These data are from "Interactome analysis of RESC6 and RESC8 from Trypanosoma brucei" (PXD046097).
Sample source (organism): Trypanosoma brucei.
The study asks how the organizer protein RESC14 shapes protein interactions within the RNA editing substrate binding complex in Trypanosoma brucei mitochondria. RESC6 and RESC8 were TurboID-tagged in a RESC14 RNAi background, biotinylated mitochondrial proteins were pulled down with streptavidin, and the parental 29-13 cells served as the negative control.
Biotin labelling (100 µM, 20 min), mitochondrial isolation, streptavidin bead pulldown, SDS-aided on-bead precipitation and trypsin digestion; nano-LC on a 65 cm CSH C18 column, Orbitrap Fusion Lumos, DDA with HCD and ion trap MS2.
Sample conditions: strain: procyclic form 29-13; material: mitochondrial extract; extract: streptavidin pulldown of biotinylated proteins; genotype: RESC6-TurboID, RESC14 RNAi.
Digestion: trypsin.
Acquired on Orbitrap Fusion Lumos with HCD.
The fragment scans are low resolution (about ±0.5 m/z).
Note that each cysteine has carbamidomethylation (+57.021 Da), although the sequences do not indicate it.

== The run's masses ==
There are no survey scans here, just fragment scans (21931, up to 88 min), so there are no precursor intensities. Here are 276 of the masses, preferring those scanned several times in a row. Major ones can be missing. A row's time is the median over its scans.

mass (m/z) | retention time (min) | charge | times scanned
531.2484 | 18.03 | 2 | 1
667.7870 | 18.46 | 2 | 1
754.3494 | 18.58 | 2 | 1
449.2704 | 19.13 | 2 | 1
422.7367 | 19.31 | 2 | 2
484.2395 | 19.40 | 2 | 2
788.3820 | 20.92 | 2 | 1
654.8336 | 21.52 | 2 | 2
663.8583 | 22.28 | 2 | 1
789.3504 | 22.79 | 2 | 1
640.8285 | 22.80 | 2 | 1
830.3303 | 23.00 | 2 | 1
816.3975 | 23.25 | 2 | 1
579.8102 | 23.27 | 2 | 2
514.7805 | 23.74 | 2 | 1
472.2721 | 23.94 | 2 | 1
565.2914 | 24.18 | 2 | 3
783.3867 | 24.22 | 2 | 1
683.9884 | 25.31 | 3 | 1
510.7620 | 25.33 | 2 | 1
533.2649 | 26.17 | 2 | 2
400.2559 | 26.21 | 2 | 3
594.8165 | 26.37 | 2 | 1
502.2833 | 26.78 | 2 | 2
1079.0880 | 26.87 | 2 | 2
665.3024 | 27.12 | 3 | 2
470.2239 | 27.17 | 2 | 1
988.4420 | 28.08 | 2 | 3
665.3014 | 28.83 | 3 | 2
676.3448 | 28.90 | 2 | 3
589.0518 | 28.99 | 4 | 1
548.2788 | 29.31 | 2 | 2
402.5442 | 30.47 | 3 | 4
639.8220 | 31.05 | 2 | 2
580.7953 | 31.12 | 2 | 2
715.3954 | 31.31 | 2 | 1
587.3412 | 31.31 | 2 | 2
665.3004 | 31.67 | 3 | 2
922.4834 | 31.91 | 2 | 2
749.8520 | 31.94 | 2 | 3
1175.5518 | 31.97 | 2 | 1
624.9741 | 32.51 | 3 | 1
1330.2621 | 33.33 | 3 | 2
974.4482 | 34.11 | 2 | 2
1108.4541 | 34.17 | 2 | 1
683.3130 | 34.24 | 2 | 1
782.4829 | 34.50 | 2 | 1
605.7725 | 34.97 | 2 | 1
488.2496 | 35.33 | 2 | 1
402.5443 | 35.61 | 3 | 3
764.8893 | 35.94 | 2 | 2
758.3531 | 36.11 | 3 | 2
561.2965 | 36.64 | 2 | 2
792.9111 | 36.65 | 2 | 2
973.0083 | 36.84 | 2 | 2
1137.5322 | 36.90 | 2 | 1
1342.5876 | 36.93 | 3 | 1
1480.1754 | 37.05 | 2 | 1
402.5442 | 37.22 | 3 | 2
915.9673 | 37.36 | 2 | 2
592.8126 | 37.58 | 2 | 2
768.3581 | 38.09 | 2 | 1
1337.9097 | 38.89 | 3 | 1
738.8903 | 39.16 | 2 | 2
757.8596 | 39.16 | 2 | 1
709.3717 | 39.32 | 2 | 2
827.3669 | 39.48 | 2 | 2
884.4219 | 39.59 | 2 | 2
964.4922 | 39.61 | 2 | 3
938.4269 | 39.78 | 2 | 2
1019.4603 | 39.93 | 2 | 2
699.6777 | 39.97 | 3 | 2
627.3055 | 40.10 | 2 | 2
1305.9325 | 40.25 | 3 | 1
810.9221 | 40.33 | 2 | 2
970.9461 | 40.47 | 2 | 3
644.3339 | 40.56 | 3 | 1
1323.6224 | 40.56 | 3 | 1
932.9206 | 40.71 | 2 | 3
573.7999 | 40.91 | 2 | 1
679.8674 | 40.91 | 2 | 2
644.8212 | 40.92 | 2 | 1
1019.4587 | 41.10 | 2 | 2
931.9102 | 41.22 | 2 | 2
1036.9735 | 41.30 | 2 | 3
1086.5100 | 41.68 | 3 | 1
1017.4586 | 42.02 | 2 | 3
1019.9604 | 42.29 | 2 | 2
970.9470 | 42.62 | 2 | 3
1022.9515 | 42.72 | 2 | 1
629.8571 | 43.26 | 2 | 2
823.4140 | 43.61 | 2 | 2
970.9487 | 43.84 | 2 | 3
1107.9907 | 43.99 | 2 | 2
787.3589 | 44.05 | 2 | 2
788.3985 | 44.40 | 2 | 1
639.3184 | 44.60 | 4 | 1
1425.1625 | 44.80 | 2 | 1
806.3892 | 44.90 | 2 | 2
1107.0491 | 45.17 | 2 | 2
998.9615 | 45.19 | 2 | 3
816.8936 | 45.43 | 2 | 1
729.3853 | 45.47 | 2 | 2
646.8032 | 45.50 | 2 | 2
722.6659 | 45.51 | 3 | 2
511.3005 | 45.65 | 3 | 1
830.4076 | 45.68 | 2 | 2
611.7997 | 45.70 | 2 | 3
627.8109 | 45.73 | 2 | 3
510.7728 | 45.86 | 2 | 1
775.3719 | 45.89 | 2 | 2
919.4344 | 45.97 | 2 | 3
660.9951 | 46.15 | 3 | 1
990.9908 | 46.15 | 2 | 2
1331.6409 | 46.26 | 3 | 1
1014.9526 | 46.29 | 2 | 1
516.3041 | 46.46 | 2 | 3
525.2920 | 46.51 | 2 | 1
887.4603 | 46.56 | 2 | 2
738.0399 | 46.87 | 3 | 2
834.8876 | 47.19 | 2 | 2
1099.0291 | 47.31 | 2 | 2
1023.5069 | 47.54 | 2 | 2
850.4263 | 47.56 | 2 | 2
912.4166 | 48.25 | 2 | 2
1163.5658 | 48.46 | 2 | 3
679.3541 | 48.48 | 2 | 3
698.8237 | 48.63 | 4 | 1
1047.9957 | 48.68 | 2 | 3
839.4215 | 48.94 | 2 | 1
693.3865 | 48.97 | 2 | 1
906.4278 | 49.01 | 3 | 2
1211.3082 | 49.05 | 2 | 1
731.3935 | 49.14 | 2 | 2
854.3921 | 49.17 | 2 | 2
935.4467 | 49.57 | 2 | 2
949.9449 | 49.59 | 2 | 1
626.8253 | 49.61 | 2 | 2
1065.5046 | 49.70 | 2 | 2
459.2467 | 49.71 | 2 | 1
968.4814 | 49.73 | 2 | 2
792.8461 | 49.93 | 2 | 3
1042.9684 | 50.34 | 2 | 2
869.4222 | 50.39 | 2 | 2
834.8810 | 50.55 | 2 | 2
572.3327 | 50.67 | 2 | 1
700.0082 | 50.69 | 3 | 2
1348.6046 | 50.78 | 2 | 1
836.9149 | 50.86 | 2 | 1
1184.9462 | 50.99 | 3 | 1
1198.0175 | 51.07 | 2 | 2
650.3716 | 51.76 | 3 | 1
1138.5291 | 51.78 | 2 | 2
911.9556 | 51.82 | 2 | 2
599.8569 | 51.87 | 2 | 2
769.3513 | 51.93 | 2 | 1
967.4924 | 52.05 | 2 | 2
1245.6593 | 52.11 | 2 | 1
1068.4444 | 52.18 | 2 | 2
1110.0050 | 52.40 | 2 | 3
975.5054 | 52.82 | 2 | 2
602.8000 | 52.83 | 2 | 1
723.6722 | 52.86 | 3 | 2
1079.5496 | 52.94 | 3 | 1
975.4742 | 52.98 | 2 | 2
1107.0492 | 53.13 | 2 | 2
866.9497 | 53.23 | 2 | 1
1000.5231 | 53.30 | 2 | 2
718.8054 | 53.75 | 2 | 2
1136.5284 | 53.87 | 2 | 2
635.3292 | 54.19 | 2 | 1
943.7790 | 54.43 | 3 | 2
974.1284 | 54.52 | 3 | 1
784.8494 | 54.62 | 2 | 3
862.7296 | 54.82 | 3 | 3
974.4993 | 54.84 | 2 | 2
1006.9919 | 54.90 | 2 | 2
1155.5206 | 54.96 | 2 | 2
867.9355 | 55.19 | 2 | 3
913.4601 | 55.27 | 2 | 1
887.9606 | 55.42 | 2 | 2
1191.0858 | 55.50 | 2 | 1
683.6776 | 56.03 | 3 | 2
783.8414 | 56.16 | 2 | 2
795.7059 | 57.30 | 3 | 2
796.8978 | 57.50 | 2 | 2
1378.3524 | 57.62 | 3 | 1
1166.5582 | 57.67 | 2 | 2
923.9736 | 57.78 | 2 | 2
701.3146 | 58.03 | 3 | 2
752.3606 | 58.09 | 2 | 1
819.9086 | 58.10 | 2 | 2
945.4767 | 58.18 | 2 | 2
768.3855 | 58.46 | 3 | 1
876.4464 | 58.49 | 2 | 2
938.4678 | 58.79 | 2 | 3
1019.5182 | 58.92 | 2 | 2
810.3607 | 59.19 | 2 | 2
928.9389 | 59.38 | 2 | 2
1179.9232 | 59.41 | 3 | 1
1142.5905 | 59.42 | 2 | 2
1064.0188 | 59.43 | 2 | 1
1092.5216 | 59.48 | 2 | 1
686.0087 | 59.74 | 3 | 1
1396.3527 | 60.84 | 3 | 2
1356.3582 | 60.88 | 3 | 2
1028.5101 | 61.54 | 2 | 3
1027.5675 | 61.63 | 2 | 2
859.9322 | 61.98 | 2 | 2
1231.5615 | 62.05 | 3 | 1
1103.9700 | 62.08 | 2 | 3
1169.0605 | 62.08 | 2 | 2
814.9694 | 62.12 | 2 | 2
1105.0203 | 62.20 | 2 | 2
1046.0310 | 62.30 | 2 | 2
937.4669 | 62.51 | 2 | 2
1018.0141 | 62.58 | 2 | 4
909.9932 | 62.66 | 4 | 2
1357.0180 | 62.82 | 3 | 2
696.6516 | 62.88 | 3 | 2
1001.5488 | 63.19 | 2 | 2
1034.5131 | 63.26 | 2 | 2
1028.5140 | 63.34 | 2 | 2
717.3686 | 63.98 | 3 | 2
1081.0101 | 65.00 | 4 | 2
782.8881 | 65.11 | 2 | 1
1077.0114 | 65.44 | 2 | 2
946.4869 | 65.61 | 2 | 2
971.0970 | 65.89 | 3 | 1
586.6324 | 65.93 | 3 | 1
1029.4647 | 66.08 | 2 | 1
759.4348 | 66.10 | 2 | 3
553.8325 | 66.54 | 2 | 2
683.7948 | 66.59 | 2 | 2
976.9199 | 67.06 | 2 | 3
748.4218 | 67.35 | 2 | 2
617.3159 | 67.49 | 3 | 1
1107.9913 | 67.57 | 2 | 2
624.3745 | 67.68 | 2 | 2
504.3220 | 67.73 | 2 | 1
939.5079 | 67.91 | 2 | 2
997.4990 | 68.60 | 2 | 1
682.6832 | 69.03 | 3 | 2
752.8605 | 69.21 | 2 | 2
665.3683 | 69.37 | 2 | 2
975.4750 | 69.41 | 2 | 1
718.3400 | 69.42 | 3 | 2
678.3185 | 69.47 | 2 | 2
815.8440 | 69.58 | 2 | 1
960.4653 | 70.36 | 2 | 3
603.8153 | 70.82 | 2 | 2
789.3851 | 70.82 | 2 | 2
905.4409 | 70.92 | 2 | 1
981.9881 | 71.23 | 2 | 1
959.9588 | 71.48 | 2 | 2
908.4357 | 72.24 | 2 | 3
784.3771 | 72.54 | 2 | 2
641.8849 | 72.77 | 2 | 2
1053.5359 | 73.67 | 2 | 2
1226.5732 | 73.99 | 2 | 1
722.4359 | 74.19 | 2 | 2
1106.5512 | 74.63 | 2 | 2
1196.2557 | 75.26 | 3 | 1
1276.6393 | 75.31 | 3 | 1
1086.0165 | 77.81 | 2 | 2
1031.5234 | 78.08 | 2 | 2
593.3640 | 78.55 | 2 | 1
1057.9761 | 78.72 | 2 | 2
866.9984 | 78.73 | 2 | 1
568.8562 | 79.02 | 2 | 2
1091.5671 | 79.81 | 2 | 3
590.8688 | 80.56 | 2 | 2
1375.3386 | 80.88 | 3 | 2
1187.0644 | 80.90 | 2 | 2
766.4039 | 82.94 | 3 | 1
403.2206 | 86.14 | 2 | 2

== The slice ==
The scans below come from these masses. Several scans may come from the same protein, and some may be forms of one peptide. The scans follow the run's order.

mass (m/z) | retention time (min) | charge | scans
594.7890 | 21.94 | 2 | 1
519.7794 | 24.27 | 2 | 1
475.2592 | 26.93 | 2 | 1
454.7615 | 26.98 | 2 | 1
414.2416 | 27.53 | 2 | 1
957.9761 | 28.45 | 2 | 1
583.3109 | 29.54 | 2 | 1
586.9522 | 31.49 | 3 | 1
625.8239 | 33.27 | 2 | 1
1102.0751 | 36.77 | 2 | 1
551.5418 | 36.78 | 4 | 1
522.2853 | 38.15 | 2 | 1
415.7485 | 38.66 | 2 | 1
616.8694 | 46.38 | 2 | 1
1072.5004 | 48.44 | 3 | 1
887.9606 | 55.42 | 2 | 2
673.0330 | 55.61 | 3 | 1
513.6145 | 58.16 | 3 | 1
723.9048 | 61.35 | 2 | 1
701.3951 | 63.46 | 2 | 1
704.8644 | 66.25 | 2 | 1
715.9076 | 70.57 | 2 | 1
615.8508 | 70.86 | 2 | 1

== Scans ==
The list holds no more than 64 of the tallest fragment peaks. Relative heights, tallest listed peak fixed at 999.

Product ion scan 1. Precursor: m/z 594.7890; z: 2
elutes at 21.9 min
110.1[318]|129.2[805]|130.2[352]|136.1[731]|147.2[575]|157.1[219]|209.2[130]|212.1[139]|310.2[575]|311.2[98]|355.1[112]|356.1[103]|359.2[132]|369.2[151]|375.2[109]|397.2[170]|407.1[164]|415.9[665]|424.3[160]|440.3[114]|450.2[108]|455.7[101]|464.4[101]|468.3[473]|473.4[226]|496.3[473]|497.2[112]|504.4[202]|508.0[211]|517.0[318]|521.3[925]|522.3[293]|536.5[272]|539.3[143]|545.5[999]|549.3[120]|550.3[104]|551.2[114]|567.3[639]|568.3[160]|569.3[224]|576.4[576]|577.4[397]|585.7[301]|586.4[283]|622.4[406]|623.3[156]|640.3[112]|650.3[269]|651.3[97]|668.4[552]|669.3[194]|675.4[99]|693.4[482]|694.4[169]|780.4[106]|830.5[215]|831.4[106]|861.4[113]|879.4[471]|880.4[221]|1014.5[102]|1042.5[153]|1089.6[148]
Possible identities:
- VGSDHATPNYK (very high, 99%)
Peak assignments:
imm H 110.1
a2+ 129.2
imm Y 136.1
y1+ 147.2
b2+ 157.1
y2+ 310.2
b4+ 359.2
y7++ 415.9
y3+ 424.3
y8++ 473.4
b5+ 496.3
b5+ M+1 497.2
y9++ 517.0
y4+ 521.3
y4+ M+1 522.3
a6+ 539.3
y10++ 545.5
b6-H2O+ 549.3
b6+ 567.3
b6+ M+1 568.3
precursor-H2O++ 585.7
y5+ 622.4
y5+ M+1 623.3
a7+ 640.3
b7-H2O+ 650.3
b7-H2O+ M+1 651.3
b7+ 668.4
b7+ M+1 669.3
y6-H2O+ 675.4
y6+ 693.4
y6+ M+1 694.4
y7+ 830.5
y7+ M+1 831.4
b9-H2O+ 861.4
b9+ 879.4
b9+ M+1 880.4
y9-H2O+ or a10+ 1014.5
b10+ 1042.5
y10+ 1089.6

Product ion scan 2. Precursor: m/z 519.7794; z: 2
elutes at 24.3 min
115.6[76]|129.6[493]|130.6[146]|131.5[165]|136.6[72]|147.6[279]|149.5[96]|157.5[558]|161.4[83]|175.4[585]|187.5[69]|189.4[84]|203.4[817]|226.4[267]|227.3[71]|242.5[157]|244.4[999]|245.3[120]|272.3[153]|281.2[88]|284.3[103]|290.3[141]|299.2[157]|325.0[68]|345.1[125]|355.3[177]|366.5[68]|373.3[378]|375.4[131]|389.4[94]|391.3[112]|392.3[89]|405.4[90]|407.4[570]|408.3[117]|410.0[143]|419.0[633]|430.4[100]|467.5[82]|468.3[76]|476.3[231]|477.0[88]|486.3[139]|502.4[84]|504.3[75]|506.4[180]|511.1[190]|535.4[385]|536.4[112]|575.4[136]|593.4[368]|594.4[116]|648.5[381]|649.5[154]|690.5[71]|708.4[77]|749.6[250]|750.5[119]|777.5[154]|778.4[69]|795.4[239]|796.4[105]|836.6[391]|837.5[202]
Possible identities:
- SDSTIKYPK (very high, 99%)
Peak assignments:
y2+ 244.4
b3+ 290.3
y5++ 325.0
y6-H2O++ 366.5
b4-H2O+ 373.3
y6++ 375.4
y3-H2O+ 389.4
b4+ 391.3
y3+ 407.4
y3+ M+1 408.3
y7++ 419.0
y8++ or a5+ 476.3
b5-H2O+ 486.3
b5+ 504.3
precursor-H2O++ 511.1
y4+ 535.4
y4+ M+1 536.4
y5+ 648.5
y5+ M+1 649.5
y6+ 749.6
y6+ M+1 750.5
b7-H2O+ 777.5
b7+ 795.4
b7+ M+1 796.4
y7+ 836.6
y7+ M+1 837.5

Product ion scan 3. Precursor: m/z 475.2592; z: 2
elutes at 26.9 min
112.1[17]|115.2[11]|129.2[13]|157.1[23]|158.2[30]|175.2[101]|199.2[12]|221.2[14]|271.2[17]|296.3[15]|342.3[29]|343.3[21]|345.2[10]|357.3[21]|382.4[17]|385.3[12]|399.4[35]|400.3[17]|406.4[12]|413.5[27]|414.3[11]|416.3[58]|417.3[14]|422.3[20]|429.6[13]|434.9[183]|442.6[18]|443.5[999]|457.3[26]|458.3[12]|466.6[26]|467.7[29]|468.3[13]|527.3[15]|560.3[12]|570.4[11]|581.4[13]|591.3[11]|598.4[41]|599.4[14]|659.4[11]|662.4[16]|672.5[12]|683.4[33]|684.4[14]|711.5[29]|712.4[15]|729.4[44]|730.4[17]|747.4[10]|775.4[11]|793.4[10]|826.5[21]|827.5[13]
Possible identities: no reliable match

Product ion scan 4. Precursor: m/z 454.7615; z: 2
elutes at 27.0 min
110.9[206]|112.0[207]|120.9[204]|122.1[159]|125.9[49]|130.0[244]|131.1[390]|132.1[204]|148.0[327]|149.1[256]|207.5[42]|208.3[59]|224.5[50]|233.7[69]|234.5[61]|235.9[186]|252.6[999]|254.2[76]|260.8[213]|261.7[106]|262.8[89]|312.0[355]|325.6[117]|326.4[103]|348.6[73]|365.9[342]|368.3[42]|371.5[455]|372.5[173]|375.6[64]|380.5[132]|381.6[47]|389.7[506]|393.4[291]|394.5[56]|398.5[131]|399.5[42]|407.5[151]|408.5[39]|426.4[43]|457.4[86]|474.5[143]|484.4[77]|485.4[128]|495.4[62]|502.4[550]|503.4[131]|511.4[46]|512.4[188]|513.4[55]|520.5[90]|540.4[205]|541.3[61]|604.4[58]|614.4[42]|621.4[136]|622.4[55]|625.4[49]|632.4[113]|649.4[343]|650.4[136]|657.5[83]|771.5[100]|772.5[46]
Possible identities:
- HNHLFIK (very high, 98%)
Peak assignments:
y3+ 407.5
y3+ M+1 408.5
b4-H2O+ 484.4
b4-NH3+ 485.4
b4+ 502.4
b4+ M+1 503.4
y4+ 520.5
b5-NH3+ 632.4
b5+ 649.4
b5+ M+1 650.4
y5+ 657.5
y6+ 771.5
y6+ M+1 772.5

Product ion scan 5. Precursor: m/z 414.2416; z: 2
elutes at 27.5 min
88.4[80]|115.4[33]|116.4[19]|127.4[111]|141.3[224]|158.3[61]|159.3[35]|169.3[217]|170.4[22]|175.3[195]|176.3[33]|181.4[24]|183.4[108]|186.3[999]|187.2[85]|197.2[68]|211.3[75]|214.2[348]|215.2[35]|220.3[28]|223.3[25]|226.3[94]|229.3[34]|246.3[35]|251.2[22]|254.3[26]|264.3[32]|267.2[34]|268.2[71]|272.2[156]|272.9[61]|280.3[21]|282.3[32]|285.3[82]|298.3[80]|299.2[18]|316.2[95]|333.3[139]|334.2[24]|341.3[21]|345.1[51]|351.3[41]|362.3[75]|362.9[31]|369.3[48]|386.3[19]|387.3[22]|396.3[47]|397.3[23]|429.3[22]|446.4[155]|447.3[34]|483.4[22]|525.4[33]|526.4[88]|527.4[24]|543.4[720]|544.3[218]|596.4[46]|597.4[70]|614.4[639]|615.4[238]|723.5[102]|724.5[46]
Possible identities:
- NVAPLSAR (very high, 99%)
Peak assignments:
y1+ 175.3
a2+ 186.3
b2-NH3+ 197.2
b2+ 214.2
y2-NH3+ 229.3
y2+ 246.3
b3-H2O+ 267.2
b3-NH3+ 268.2
y5++ 272.2
b3+ 285.3
y3-NH3+ 316.2
y3+ 333.3
y4-NH3+ 429.3
y4+ 446.4
y4+ M+1 447.3
y5-H2O+ 525.4
y5-NH3+ 526.4
y5-NH3+ M+1 527.4
y5+ 543.4
y5+ M+1 544.3
y6-H2O+ 596.4
y6-NH3+ 597.4
y6+ 614.4
y6+ M+1 615.4

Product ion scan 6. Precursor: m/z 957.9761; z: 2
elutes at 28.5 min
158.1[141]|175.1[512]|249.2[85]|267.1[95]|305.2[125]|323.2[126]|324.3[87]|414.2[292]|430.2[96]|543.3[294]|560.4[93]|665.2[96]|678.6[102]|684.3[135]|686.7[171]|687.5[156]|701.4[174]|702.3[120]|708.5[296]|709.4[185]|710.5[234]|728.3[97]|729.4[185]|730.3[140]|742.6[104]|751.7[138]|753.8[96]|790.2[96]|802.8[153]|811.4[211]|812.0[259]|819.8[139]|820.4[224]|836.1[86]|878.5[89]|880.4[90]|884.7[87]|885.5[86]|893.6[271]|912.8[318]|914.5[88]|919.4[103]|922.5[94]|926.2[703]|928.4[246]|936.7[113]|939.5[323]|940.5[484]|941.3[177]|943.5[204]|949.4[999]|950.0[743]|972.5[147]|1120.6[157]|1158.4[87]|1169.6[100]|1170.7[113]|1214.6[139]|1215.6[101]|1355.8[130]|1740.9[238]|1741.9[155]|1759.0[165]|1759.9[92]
Possible identities:
- IYHEWNEGGKPCLRR (very high, 99%)
Peak assignments:
y1-NH3+ 158.1
y1+ 175.1
a2+ 249.2
b3+ 414.2
b4+ 543.3
y5+ 701.4
b5+ 729.4
y8+ 943.5
precursor-H2O++ 949.4
b7+ 972.5
y10-NH3+ 1169.6
b10+ 1214.6
b10+ M+1 1215.6
b14+ 1740.9
b14+ M+1 1741.9

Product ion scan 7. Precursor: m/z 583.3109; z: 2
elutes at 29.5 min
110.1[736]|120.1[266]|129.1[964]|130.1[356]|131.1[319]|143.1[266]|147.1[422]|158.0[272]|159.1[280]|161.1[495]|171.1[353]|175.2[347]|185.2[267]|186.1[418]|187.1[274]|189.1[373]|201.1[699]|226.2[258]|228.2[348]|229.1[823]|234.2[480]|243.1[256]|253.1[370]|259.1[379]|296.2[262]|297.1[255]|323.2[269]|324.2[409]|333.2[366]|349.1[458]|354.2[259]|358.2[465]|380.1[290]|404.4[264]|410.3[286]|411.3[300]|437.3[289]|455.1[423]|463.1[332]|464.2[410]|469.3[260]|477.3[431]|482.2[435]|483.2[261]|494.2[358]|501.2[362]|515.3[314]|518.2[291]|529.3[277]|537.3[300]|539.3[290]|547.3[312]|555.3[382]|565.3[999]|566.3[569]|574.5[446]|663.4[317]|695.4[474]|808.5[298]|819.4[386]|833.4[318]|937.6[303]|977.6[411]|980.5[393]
Possible identities:
- VEEIAFKN(+0.98)SK (very high, 98%)
Peak assignments:
imm F 120.1
y1-H2O+ 129.1
y1+ 147.1
a2+ 201.1
b2+ 229.1
y2+ 234.2
y3+ 349.1
b3+ 358.2
y8++ 469.3
y4+ 477.3
precursor-H2O++ 574.5
y6+ 695.4
y7+ 808.5
y8+ 937.6

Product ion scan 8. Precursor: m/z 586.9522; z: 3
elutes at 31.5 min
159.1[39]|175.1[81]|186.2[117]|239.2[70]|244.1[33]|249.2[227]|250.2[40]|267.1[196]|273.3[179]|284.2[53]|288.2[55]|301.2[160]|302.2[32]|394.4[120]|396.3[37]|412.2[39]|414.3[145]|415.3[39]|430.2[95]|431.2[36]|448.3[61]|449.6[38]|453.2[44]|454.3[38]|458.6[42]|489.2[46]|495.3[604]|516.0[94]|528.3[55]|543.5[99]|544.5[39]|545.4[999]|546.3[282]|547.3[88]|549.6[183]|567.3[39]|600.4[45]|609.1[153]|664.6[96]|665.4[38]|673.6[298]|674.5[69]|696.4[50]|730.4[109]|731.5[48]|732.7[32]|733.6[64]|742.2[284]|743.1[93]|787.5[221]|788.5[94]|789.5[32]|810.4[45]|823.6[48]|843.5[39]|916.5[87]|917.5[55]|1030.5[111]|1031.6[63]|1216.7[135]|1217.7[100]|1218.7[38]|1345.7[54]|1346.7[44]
Relative to scan 6, the neutral mass is about 156.10 Da lighter. The peaks in common include scan 6's b3+ and y1+. Shifted by that mass: scan 6's y5+ to 545.4 (y4+ here), y8+ to 787.5 (y7+ here).
Possible identities:
- IYHEWNEGGKPCLR (very high, 99%)
Peak assignments:
imm W 159.1
y1+ 175.1
a2+ 249.2
y4++ 273.3
y2+ 288.2
y7++ 394.4
b3-H2O+ 396.3
b3+ 414.3
b3+ M+1 415.3
y3-H2O+ 430.2
y3-H2O+ M+1 431.2
y3+ 448.3
y12+++ 495.3
y9++ 516.0
y4-NH3+ 528.3
y4+ 545.4
y4+ M+1 546.3
y13+++ 549.6
y10++ 609.1
y11-H2O++ 664.6
y11++ or y5+ 673.6
y6+ 730.4
y6+ M+1 731.5
y12++ 742.2
y7+ 787.5
y7+ M+1 788.5
y13++ 823.6
b6+ 843.5
y8+ 916.5
y8+ M+1 917.5
y9+ 1030.5
y9+ M+1 1031.6
y10+ 1216.7
y10+ M+1 1217.7
y11+ 1345.7
y11+ M+1 1346.7

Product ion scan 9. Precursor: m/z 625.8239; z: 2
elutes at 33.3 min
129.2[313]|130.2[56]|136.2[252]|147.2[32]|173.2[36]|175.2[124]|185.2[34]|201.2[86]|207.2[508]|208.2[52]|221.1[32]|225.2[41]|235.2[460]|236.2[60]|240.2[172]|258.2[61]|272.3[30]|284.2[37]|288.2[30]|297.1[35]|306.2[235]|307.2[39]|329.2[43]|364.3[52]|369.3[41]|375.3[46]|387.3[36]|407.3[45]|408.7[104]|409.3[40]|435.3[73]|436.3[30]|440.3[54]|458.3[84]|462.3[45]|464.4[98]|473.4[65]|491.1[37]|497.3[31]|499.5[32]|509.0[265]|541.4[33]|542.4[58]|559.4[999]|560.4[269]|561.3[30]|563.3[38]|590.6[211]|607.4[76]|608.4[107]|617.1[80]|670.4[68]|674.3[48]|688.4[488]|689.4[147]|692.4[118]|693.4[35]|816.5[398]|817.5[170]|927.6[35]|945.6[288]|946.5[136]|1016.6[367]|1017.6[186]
Possible identities:
- AYAEKEPSSLR (very high, 99%)
Peak assignments:
imm Y 136.2
y1+ 175.2
a2+ 207.2
b2+ 235.2
b3+ 306.2
y3+ 375.3
a4+ 407.3
y7++ 408.7
b4+ 435.3
b4+ M+1 436.3
y4+ 462.3
y8-H2O++ 464.4
y9++ 509.0
y5-H2O+ 541.4
y5-NH3+ 542.4
y5+ 559.4
y5+ M+1 560.4
b5+ 563.3
y10++ 590.6
y6-H2O+ 670.4
b6-H2O+ 674.3
y6+ 688.4
y6+ M+1 689.4
b6+ 692.4
b6+ M+1 693.4
y7+ 816.5
y7+ M+1 817.5
y8-H2O+ 927.6
y8+ 945.6
y9+ 1016.6
y9+ M+1 1017.6

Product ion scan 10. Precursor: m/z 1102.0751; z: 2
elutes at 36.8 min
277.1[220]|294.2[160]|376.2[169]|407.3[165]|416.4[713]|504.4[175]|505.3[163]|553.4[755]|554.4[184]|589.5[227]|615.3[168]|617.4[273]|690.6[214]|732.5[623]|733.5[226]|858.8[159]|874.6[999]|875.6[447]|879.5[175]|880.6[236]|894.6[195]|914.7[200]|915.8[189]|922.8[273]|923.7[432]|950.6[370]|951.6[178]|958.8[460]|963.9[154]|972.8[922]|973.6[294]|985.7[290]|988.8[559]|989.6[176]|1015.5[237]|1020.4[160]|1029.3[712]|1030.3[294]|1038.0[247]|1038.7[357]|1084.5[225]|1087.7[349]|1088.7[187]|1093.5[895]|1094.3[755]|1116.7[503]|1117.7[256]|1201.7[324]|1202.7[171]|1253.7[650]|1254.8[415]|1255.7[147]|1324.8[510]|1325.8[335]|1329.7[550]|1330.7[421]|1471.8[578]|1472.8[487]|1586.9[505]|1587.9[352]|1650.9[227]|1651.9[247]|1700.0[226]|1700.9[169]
Possible identities:
- KVFEIDFAHNQPSHHGVIK (very high, 99%)
Peak assignments:
y4+ 416.4
b4+ 504.4
y5+ 553.4
y5+ M+1 554.4
a5+ 589.5
b5+ 617.4
y6+ 690.6
b6+ 732.5
b6+ M+1 733.5
y8+ 874.6
y8+ M+1 875.6
b7+ 879.5
b15++ 894.6
b8+ 950.6
b8+ M+1 951.6
b17++ 972.8
y9-NH3+ 985.7
y17++ 988.8
b18++ or y18-H2O++ 1029.3
b9+ 1087.7
b9+ M+1 1088.7
precursor-H2O++ 1093.5
y10+ 1116.7
y10+ M+1 1117.7
b10+ 1201.7
b10+ M+1 1202.7
y11+ 1253.7
y11+ M+1 1254.8
y12+ 1324.8
y12+ M+1 1325.8
b11+ 1329.7
b11+ M+1 1330.7
y13+ 1471.8
y13+ M+1 1472.8
y14+ 1586.9
y14+ M+1 1587.9
b14+ 1650.9
b14+ M+1 1651.9
y15+ 1700.0
y15+ M+1 1700.9

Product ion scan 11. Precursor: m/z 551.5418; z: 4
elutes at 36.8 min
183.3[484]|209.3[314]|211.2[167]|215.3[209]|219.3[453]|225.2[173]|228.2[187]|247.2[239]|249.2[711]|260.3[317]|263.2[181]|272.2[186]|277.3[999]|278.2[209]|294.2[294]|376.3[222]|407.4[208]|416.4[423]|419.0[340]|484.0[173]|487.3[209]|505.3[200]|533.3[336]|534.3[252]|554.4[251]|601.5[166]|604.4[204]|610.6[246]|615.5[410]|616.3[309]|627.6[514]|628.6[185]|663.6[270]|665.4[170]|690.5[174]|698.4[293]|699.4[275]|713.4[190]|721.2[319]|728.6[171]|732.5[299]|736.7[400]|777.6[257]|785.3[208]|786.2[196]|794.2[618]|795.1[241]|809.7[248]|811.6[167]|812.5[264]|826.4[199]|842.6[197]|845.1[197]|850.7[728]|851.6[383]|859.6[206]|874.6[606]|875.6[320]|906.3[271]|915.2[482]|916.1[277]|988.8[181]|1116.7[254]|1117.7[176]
The same neutral mass as scan 10, in a different charge state and at about the same time. The peaks in common include that scan's b6+, y4+, y6+, y8+, y10+ and y17++.
Possible identities:
- KVFEIDFAHNQPSHHGVIK (very high, 99%)
Peak assignments:
b2-NH3+ 211.2
b2+ 228.2
y2+ 260.3
y5++ 277.3
y4+ 416.4
y11+++ 419.0
b4-NH3+ 487.3
b10++ 601.5
y16+++ 610.6
y11++ 627.6
b11++ 665.4
y6+ 690.5
b6+ 732.5
y13++ 736.7
y7+ 777.6
y14++ 794.2
y15++ 850.7
y8+ 874.6
y8+ M+1 875.6
y16++ 915.2
y17++ 988.8
y10+ 1116.7
y10+ M+1 1117.7

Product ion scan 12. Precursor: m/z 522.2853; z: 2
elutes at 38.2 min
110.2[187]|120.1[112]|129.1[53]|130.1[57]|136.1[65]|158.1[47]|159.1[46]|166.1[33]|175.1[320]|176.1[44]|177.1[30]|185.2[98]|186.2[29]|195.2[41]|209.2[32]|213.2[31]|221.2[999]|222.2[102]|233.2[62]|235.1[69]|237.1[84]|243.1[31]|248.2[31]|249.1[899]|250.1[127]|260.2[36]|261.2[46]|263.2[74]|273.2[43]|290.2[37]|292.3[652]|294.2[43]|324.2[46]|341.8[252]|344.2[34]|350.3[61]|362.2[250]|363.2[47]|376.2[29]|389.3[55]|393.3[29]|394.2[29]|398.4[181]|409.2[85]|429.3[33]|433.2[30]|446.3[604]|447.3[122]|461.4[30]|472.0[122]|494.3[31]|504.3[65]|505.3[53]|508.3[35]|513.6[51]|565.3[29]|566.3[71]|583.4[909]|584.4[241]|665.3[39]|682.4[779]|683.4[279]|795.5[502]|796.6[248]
Possible identities:
- TFIVHGVDR (very high, 99%)
Peak assignments:
imm H 110.2
imm F 120.1
y1-NH3+ 158.1
y1+ 175.1
a2+ 221.2
b2+ 249.1
y2-NH3+ 273.2
y2+ 290.2
y5++ 292.3
y6++ 341.8
b3-H2O+ 344.2
b3+ 362.2
b3+ M+1 363.2
y3+ 389.3
y7++ 398.4
y4-NH3+ 429.3
y4+ 446.3
y4+ M+1 447.3
b4+ 461.4
y8++ 472.0
y5-H2O+ 565.3
y5-NH3+ 566.3
y5+ 583.4
y5+ M+1 584.4
y6-NH3+ 665.3
y6+ 682.4
y6+ M+1 683.4
y7+ 795.5
y7+ M+1 796.6

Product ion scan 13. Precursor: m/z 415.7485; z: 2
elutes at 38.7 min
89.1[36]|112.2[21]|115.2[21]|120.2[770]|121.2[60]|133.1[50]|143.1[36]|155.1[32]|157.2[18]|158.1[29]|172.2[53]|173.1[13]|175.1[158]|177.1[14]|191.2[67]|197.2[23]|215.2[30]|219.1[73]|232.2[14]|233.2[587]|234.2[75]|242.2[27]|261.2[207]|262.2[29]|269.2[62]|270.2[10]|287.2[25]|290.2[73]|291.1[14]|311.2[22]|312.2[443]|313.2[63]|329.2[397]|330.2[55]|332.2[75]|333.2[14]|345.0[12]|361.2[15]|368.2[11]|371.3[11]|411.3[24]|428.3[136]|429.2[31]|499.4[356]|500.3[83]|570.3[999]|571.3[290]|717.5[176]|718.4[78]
Possible identities:
- LFAAVPGR (very high, 99%)
Peak assignments:
imm F 120.2
y1-H2O+ 157.2
y1-NH3+ 158.1
y1+ 175.1
a2+ 233.2
b2+ 261.2
y3-H2O+ 311.2
y3-NH3+ 312.2
y3+ 329.2
b3+ 332.2
y4-NH3+ 411.3
y4+ 428.3
y4+ M+1 429.2
y5+ 499.4
y5+ M+1 500.3
y6+ 570.3
y6+ M+1 571.3
y7+ 717.5
y7+ M+1 718.4

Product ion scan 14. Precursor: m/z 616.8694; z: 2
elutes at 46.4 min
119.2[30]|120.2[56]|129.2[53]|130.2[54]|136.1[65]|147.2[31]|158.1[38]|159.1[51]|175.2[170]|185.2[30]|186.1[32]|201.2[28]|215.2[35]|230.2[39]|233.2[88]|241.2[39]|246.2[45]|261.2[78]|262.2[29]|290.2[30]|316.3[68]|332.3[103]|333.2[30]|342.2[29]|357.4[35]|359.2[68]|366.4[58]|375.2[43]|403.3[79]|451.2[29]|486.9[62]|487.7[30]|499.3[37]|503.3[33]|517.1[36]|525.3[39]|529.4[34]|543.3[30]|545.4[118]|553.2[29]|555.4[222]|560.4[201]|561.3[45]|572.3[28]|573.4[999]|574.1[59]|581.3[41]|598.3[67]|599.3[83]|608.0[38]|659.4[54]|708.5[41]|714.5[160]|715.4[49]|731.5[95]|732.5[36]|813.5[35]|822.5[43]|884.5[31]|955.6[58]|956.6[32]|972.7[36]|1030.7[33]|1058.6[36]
Relative to scan 13, this peptide measures about 402.24 Da heavier. Recurring here: that scan's b2+, b3+ and y1+. Shifted by that mass: scan 13's y3+ to 731.5 (y6+ here), y6+ to 972.7 (y9+ here).
Possible identities:
- LFAAVPGRFVR (high, 95%)
Peak assignments:
imm F 120.2
y1-NH3+ 158.1
y1+ 175.2
a2+ 233.2
b2+ 261.2
b3+ 332.3
a4+ 375.2
y9++ 486.9
y4-NH3+ or y10++ 560.4
b6-H2O+ 581.3
b6+ 599.3
y6-NH3+ 714.5
y6-NH3+ M+1 715.4
y6+ 731.5
y6+ M+1 732.5
y7-NH3+ 813.5
y8-NH3+ 884.5
y9-NH3+ 955.6
y9-NH3+ M+1 956.6
y9+ 972.7
a10+ 1030.7
b10+ 1058.6

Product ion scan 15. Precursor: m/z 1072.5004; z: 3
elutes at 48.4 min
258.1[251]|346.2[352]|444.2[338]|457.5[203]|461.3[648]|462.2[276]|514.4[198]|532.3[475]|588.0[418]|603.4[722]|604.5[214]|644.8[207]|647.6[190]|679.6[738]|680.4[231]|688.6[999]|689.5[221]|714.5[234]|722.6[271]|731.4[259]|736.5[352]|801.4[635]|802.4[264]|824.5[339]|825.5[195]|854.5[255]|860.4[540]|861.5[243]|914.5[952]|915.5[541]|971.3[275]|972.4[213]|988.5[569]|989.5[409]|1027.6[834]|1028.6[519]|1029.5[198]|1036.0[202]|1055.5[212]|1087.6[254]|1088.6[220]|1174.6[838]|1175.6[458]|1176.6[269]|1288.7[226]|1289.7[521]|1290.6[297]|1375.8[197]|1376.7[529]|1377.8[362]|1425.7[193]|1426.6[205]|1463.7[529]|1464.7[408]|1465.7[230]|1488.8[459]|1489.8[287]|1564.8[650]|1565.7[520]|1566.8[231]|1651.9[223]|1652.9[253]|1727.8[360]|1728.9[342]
Possible identities:
- RAQNSEDILM(+15.99)NSLYTSSDSVQEQAADAQK (very high, 99%)
Peak assignments:
y2-NH3+ 258.1
y3+ 346.2
y4+ 461.3
y4+ M+1 462.2
y5-H2O+ or b9++ 514.4
y5+ 532.3
b10++ or y11++ 588.0
y6+ 603.4
y6+ M+1 604.5
b11++ 644.8
b12++ 688.6
y7-NH3+ 714.5
y7+ 731.4
b7+ 801.4
b7+ M+1 802.4
y8+ 860.4
y8+ M+1 861.5
b8+ 914.5
b8+ M+1 915.5
y9+ 988.5
y9+ M+1 989.5
b9+ 1027.6
b9+ M+1 1028.6
y10+ 1087.6
y10+ M+1 1088.6
y11+ or b10+ 1174.6
b11+ 1288.7
y12+ 1289.7
y12+ M+1 1290.6
b12+ 1375.8
y13+ 1376.7
y13+ M+1 1377.8
b26-H2O++ 1426.6
y14+ 1463.7
y14+ M+1 1464.7
b13+ 1488.8
b13+ M+1 1489.8
y15+ 1564.8
y15+ M+1 1565.7
b14+ 1651.9
b14+ M+1 1652.9
y16+ 1727.8
y16+ M+1 1728.9

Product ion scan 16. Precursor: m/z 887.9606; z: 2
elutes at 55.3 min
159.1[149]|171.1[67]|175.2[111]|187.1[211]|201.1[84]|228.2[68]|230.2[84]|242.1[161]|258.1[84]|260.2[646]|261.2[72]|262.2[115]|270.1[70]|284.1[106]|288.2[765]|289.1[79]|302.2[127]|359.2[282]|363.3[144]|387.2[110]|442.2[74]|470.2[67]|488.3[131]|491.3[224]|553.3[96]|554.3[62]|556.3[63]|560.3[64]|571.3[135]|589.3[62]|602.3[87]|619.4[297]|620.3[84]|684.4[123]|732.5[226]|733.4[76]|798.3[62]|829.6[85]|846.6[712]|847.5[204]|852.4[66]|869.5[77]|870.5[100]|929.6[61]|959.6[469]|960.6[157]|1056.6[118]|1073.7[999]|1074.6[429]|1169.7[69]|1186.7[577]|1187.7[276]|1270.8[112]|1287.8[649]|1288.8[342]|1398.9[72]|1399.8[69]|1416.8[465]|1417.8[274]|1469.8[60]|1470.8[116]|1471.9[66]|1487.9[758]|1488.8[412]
Possible identities:
- TWAETLNLNLQQTSR (very high, 99%)
Peak assignments:
imm W 159.1
y1+ 175.2
a2+ 260.2
y2+ 262.2
b2-H2O+ 270.1
b2+ 288.2
b3+ 359.2
y3+ 363.3
b4-H2O+ 470.2
b4+ 488.3
y4+ 491.3
b5-H2O+ 571.3
b5+ 589.3
y5-NH3+ 602.3
y5+ 619.4
y5+ M+1 620.3
b6-H2O+ 684.4
y6+ 732.5
y6+ M+1 733.4
b7-H2O+ 798.3
y7-NH3+ 829.6
y7+ 846.6
y7+ M+1 847.5
b8+ 929.6
y8+ 959.6
y8+ M+1 960.6
y9-NH3+ 1056.6
y9+ 1073.7
y9+ M+1 1074.6
y10-NH3+ 1169.7
y10+ 1186.7
y10+ M+1 1187.7
y11-NH3+ 1270.8
y11+ 1287.8
y11+ M+1 1288.8
y12-H2O+ 1398.9
y12+ 1416.8
y12+ M+1 1417.8
y13-H2O+ 1469.8
y13-NH3+ 1470.8
y13-NH3+ M+1 1471.9
y13+ 1487.9
y13+ M+1 1488.8

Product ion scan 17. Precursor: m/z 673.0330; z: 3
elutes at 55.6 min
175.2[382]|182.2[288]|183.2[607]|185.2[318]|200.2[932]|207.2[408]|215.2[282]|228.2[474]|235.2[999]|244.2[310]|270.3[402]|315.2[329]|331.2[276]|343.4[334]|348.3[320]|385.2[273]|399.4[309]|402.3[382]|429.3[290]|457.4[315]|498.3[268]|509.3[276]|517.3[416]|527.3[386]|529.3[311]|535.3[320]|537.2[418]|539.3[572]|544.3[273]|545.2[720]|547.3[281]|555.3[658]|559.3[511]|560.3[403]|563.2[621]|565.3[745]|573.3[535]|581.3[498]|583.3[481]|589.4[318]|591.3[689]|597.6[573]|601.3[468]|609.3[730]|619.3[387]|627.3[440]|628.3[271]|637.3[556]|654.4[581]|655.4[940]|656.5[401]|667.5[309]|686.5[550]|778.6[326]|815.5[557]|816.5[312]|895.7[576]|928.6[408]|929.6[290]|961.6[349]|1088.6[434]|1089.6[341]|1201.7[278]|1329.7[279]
Possible identities:
- QVPHLIQLCLEFHVQR (very high, 99%)
Peak assignments:
y1+ 175.2
a2+ 200.2
b2+ 228.2
y3-NH3+ 385.2
y3+ 402.3
y4+ 539.3
b9++ or y8++ 545.2
a5+ 547.3
y13+++ 565.3
y14+++ 597.6
y9++ 601.3
precursor-H2O+++ 667.5
y5+ 686.5
y12++ 778.6
y6+ 815.5
y14++ 895.7
y7+ 928.6
y8+ 1088.6
y9+ 1201.7
y10+ 1329.7

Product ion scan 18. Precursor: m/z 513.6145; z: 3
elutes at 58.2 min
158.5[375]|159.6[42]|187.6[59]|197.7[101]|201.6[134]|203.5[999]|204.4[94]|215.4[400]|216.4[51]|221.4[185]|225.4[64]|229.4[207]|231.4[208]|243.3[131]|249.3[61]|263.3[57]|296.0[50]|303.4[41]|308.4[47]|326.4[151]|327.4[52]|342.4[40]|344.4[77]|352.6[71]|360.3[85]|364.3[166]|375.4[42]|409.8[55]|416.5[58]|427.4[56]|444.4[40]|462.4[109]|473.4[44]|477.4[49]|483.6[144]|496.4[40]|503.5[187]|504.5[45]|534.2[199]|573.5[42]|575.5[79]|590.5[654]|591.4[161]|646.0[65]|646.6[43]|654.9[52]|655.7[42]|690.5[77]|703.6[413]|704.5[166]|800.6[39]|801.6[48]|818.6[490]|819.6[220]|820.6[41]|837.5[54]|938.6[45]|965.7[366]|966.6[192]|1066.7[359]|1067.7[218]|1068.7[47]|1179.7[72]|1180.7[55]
Possible identities:
- MVELTFDLSSLRK (very high, 99%)
Peak assignments:
b2+ 231.4
y2+ 303.4
b3-H2O+ 342.4
b3+ 360.3
y3+ 416.5
b4+ 473.4
y8++ 483.6
y4+ 503.5
y4+ M+1 504.5
y9++ 534.2
y5-NH3+ 573.5
y5+ 590.5
y5+ M+1 591.4
y11-H2O++ 646.0
y11++ 654.9
y6+ 703.6
y7-H2O+ 800.6
y7-NH3+ 801.6
y7+ 818.6
y7+ M+1 819.6
y8+ 965.7
y8+ M+1 966.6
y9+ 1066.7
y9+ M+1 1067.7
y10+ 1179.7
y10+ M+1 1180.7

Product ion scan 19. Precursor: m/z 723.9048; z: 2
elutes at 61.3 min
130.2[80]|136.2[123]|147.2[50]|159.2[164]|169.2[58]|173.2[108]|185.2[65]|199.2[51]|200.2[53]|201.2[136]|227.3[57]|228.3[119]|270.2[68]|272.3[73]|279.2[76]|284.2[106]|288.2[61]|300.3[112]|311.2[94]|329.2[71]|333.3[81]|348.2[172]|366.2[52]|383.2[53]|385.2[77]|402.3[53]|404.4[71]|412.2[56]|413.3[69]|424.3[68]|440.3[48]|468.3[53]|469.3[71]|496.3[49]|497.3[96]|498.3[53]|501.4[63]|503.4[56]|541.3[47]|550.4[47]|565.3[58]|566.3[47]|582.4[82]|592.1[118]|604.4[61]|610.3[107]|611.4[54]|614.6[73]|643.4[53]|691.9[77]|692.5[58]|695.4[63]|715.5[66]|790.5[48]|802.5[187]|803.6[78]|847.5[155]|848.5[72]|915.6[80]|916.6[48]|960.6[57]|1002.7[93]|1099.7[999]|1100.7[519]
Possible identities:
- SLM(+15.99)PSLSTLVNLR (very high, 99%)
Peak assignments:
a2+ 173.2
b2+ 201.2
y2-H2O+ 270.2
y2+ 288.2
b3+ 348.2
y3-NH3+ 385.2
y3+ 402.3
y4+ 501.4
y10++ 550.4
y5+ 614.6
y6+ 715.5
y7+ 802.5
y7+ M+1 803.6
y8+ 915.6
y8+ M+1 916.6
y9+ 1002.7
y10+ 1099.7
y10+ M+1 1100.7

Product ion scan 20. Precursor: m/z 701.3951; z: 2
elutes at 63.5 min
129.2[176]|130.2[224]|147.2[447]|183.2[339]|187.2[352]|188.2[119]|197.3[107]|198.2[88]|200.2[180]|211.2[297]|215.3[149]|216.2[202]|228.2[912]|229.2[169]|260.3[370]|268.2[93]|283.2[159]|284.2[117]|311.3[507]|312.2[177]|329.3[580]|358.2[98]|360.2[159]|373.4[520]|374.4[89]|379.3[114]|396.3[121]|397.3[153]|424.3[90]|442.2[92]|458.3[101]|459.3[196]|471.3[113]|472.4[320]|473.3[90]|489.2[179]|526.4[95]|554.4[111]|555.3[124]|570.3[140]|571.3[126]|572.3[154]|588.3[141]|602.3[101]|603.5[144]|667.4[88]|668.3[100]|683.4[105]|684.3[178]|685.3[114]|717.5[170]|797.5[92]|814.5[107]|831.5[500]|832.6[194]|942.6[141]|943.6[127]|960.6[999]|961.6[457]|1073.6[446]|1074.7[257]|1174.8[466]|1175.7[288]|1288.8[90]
Possible identities:
- LNTLENNMVLLK (very high, 99%)
Peak assignments:
y1-H2O+ 129.2
y1-NH3+ 130.2
y1+ 147.2
a2+ 200.2
b2-NH3+ 211.2
b2+ 228.2
y2+ 260.3
b3-H2O+ 311.3
b3+ 329.3
y3+ 373.4
y3+ M+1 374.4
b4-H2O+ 424.3
b4+ 442.2
y4+ 472.4
y4+ M+1 473.3
b5-NH3+ 554.4
b5+ 571.3
y5+ 603.5
b6-H2O+ 667.4
b6-NH3+ 668.3
y6+ 717.5
y7-NH3+ 814.5
y7+ 831.5
y7+ M+1 832.6
y8-H2O+ 942.6
y8+ 960.6
y8+ M+1 961.6
y9+ 1073.6
y9+ M+1 1074.7
y10+ 1174.8
y10+ M+1 1175.7
y11+ 1288.8

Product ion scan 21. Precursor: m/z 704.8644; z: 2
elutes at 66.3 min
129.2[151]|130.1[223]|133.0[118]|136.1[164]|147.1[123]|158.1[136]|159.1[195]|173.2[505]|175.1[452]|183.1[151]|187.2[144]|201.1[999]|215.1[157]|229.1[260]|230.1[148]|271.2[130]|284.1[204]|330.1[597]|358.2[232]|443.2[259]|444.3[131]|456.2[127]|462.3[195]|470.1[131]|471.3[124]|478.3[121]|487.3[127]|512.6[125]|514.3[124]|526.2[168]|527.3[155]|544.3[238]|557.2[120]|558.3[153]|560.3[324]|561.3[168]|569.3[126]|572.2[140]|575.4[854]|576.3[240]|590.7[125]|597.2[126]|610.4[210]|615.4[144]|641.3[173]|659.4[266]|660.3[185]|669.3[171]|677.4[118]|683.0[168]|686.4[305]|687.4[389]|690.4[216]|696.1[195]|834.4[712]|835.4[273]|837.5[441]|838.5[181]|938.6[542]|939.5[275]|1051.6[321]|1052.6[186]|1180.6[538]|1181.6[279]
Possible identities: unassigned

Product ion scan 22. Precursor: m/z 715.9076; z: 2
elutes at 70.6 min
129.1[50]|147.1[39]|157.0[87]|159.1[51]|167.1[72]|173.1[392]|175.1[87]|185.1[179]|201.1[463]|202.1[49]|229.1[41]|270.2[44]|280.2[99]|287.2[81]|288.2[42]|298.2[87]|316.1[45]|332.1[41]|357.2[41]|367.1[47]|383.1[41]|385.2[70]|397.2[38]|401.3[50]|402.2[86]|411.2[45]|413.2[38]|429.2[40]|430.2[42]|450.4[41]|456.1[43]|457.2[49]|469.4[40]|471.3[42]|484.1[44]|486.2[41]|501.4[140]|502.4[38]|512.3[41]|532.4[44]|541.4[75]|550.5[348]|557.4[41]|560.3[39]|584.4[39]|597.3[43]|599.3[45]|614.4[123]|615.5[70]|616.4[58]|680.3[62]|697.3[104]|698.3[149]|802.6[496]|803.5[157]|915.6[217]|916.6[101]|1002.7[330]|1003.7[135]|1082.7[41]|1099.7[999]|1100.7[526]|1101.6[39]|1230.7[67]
Compared with scan 19, the neutral mass is about 15.99 Da lighter. The peaks in common include scan 19's y3+, y4+, y5+, y7+, y8+, y9+, y10+ and y10++. Moved by the same mass: that scan's b3+ to 332.1.
Possible identities:
- SLMPSLSTLVNLR (very high, 99%)
Peak assignments:
y1-H2O+ 157.0
a2+ 173.1
y1+ 175.1
b2+ 201.1
y2-H2O+ 270.2
y2+ 288.2
b3+ 332.1
y3-NH3+ 385.2
a4+ 401.3
y3+ 402.2
b4-H2O+ 411.2
b4+ 429.2
y4+ 501.4
y4+ M+1 502.4
y10++ 550.5
y5+ 614.4
b7-H2O+ 698.3
y7+ 802.6
y7+ M+1 803.5
y8+ 915.6
y8+ M+1 916.6
y9+ 1002.7
y9+ M+1 1003.7
y10-NH3+ 1082.7
y10+ 1099.7
y10+ M+1 1100.7
y11+ 1230.7

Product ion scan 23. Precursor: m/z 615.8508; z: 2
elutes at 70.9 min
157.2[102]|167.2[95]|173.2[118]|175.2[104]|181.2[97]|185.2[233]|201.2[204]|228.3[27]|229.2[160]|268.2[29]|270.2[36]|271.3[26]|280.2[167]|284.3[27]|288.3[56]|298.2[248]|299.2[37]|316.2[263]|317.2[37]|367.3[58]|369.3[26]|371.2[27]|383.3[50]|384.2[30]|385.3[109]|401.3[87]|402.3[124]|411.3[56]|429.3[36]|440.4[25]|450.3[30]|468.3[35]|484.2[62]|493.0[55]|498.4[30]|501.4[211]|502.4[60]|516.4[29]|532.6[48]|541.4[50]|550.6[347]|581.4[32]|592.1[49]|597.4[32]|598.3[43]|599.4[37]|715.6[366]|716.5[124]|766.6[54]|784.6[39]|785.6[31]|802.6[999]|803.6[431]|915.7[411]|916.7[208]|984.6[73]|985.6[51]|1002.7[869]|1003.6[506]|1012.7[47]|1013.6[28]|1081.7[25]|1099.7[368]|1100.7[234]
Against scan 22, this peptide measures about 200.11 Da lighter. Recurring here: that scan's y1+, y3+, y4+, y7+, y8+, y9+, y10+ and y10++. Shifted by that mass: that scan's b4+ to 229.2 (b2+ here).
Possible identities:
- MPSLSTLVNLR (very high, 99%)
Peak assignments:
y1-H2O+ 157.2
y1+ 175.2
a2+ 201.2
b2+ 229.2
y2-H2O+ 270.2
b3-H2O+ 298.2
b3+ 316.2
y3-NH3+ 385.3
a4+ 401.3
y3+ 402.3
b4-H2O+ 411.3
b4+ 429.3
b5-H2O+ 498.4
y4+ 501.4
y4+ M+1 502.4
b5+ 516.4
y10++ 550.6
y5-NH3+ 597.4
y6+ 715.6
y6+ M+1 716.5
y7-H2O+ 784.6
y7+ 802.6
y7+ M+1 803.6
y8+ 915.7
y8+ M+1 916.7
y9-H2O+ 984.6
y9+ 1002.7
y9+ M+1 1003.6
y10-H2O+ 1081.7
y10+ 1099.7
y10+ M+1 1100.7

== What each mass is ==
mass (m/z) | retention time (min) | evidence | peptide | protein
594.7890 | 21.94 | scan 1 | VGSDHATPNYK | Tb08.10K10.720
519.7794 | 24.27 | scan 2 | SDSTIKYPK | Tb08.10K10.720
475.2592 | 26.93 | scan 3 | unlabelled | -
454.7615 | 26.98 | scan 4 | HNHLFIK | Tb08.10K10.720
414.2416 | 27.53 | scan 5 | NVAPLSAR | Tb08.10K10.720
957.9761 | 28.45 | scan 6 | IYHEWNEGGKPCLRR | Tb08.10K10.720
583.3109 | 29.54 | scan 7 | VEEIAFKN(+0.98)SK | Tb08.10K10.720
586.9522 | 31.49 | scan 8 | IYHEWNEGGKPCLR | Tb08.10K10.720
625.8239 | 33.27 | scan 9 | AYAEKEPSSLR | Tb08.10K10.720
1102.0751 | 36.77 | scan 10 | KVFEIDFAHNQPSHHGVIK | Tb08.10K10.720
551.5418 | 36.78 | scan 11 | KVFEIDFAHNQPSHHGVIK | Tb08.10K10.720
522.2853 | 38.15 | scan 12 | TFIVHGVDR | Tb08.10K10.720
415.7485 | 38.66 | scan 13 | LFAAVPGR | Tb08.10K10.720
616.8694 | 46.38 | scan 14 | LFAAVPGRFVR | Tb08.10K10.720
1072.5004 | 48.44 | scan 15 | RAQNSEDILM(+15.99)NSLYTSSDSVQEQAADAQK | Tb08.10K10.720
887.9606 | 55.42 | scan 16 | TWAETLNLNLQQTSR | Tb08.10K10.720
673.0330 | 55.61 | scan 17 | QVPHLIQLCLEFHVQR | Tb08.10K10.720
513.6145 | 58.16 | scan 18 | MVELTFDLSSLRK | Tb08.10K10.720
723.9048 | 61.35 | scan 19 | SLM(+15.99)PSLSTLVNLR | Tb08.10K10.720
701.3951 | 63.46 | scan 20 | LNTLENNMVLLK | Tb08.10K10.720
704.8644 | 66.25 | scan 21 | unlabelled | -
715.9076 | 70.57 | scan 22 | SLMPSLSTLVNLR | Tb08.10K10.720
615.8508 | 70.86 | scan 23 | MPSLSTLVNLR | Tb08.10K10.720

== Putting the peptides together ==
- Scans 1, 2, 4, 5, 6, 7, 8, 9, 10, 11, 12, 13, 14, 15, 16, 17, 18, 19, 20, 22 and 23: 19 peptides of Acetyl-CoA carboxylase, putative (Tb08.10K10.720, Q57YR7). These scans cover residues 433-442, 636-646, 665-675, 825-835, 875-893, 896-920, 980-995, 1067-1081, 1126-1134, 1155-1162, 1243-1271 and 1323-1365 of its 2181 residues.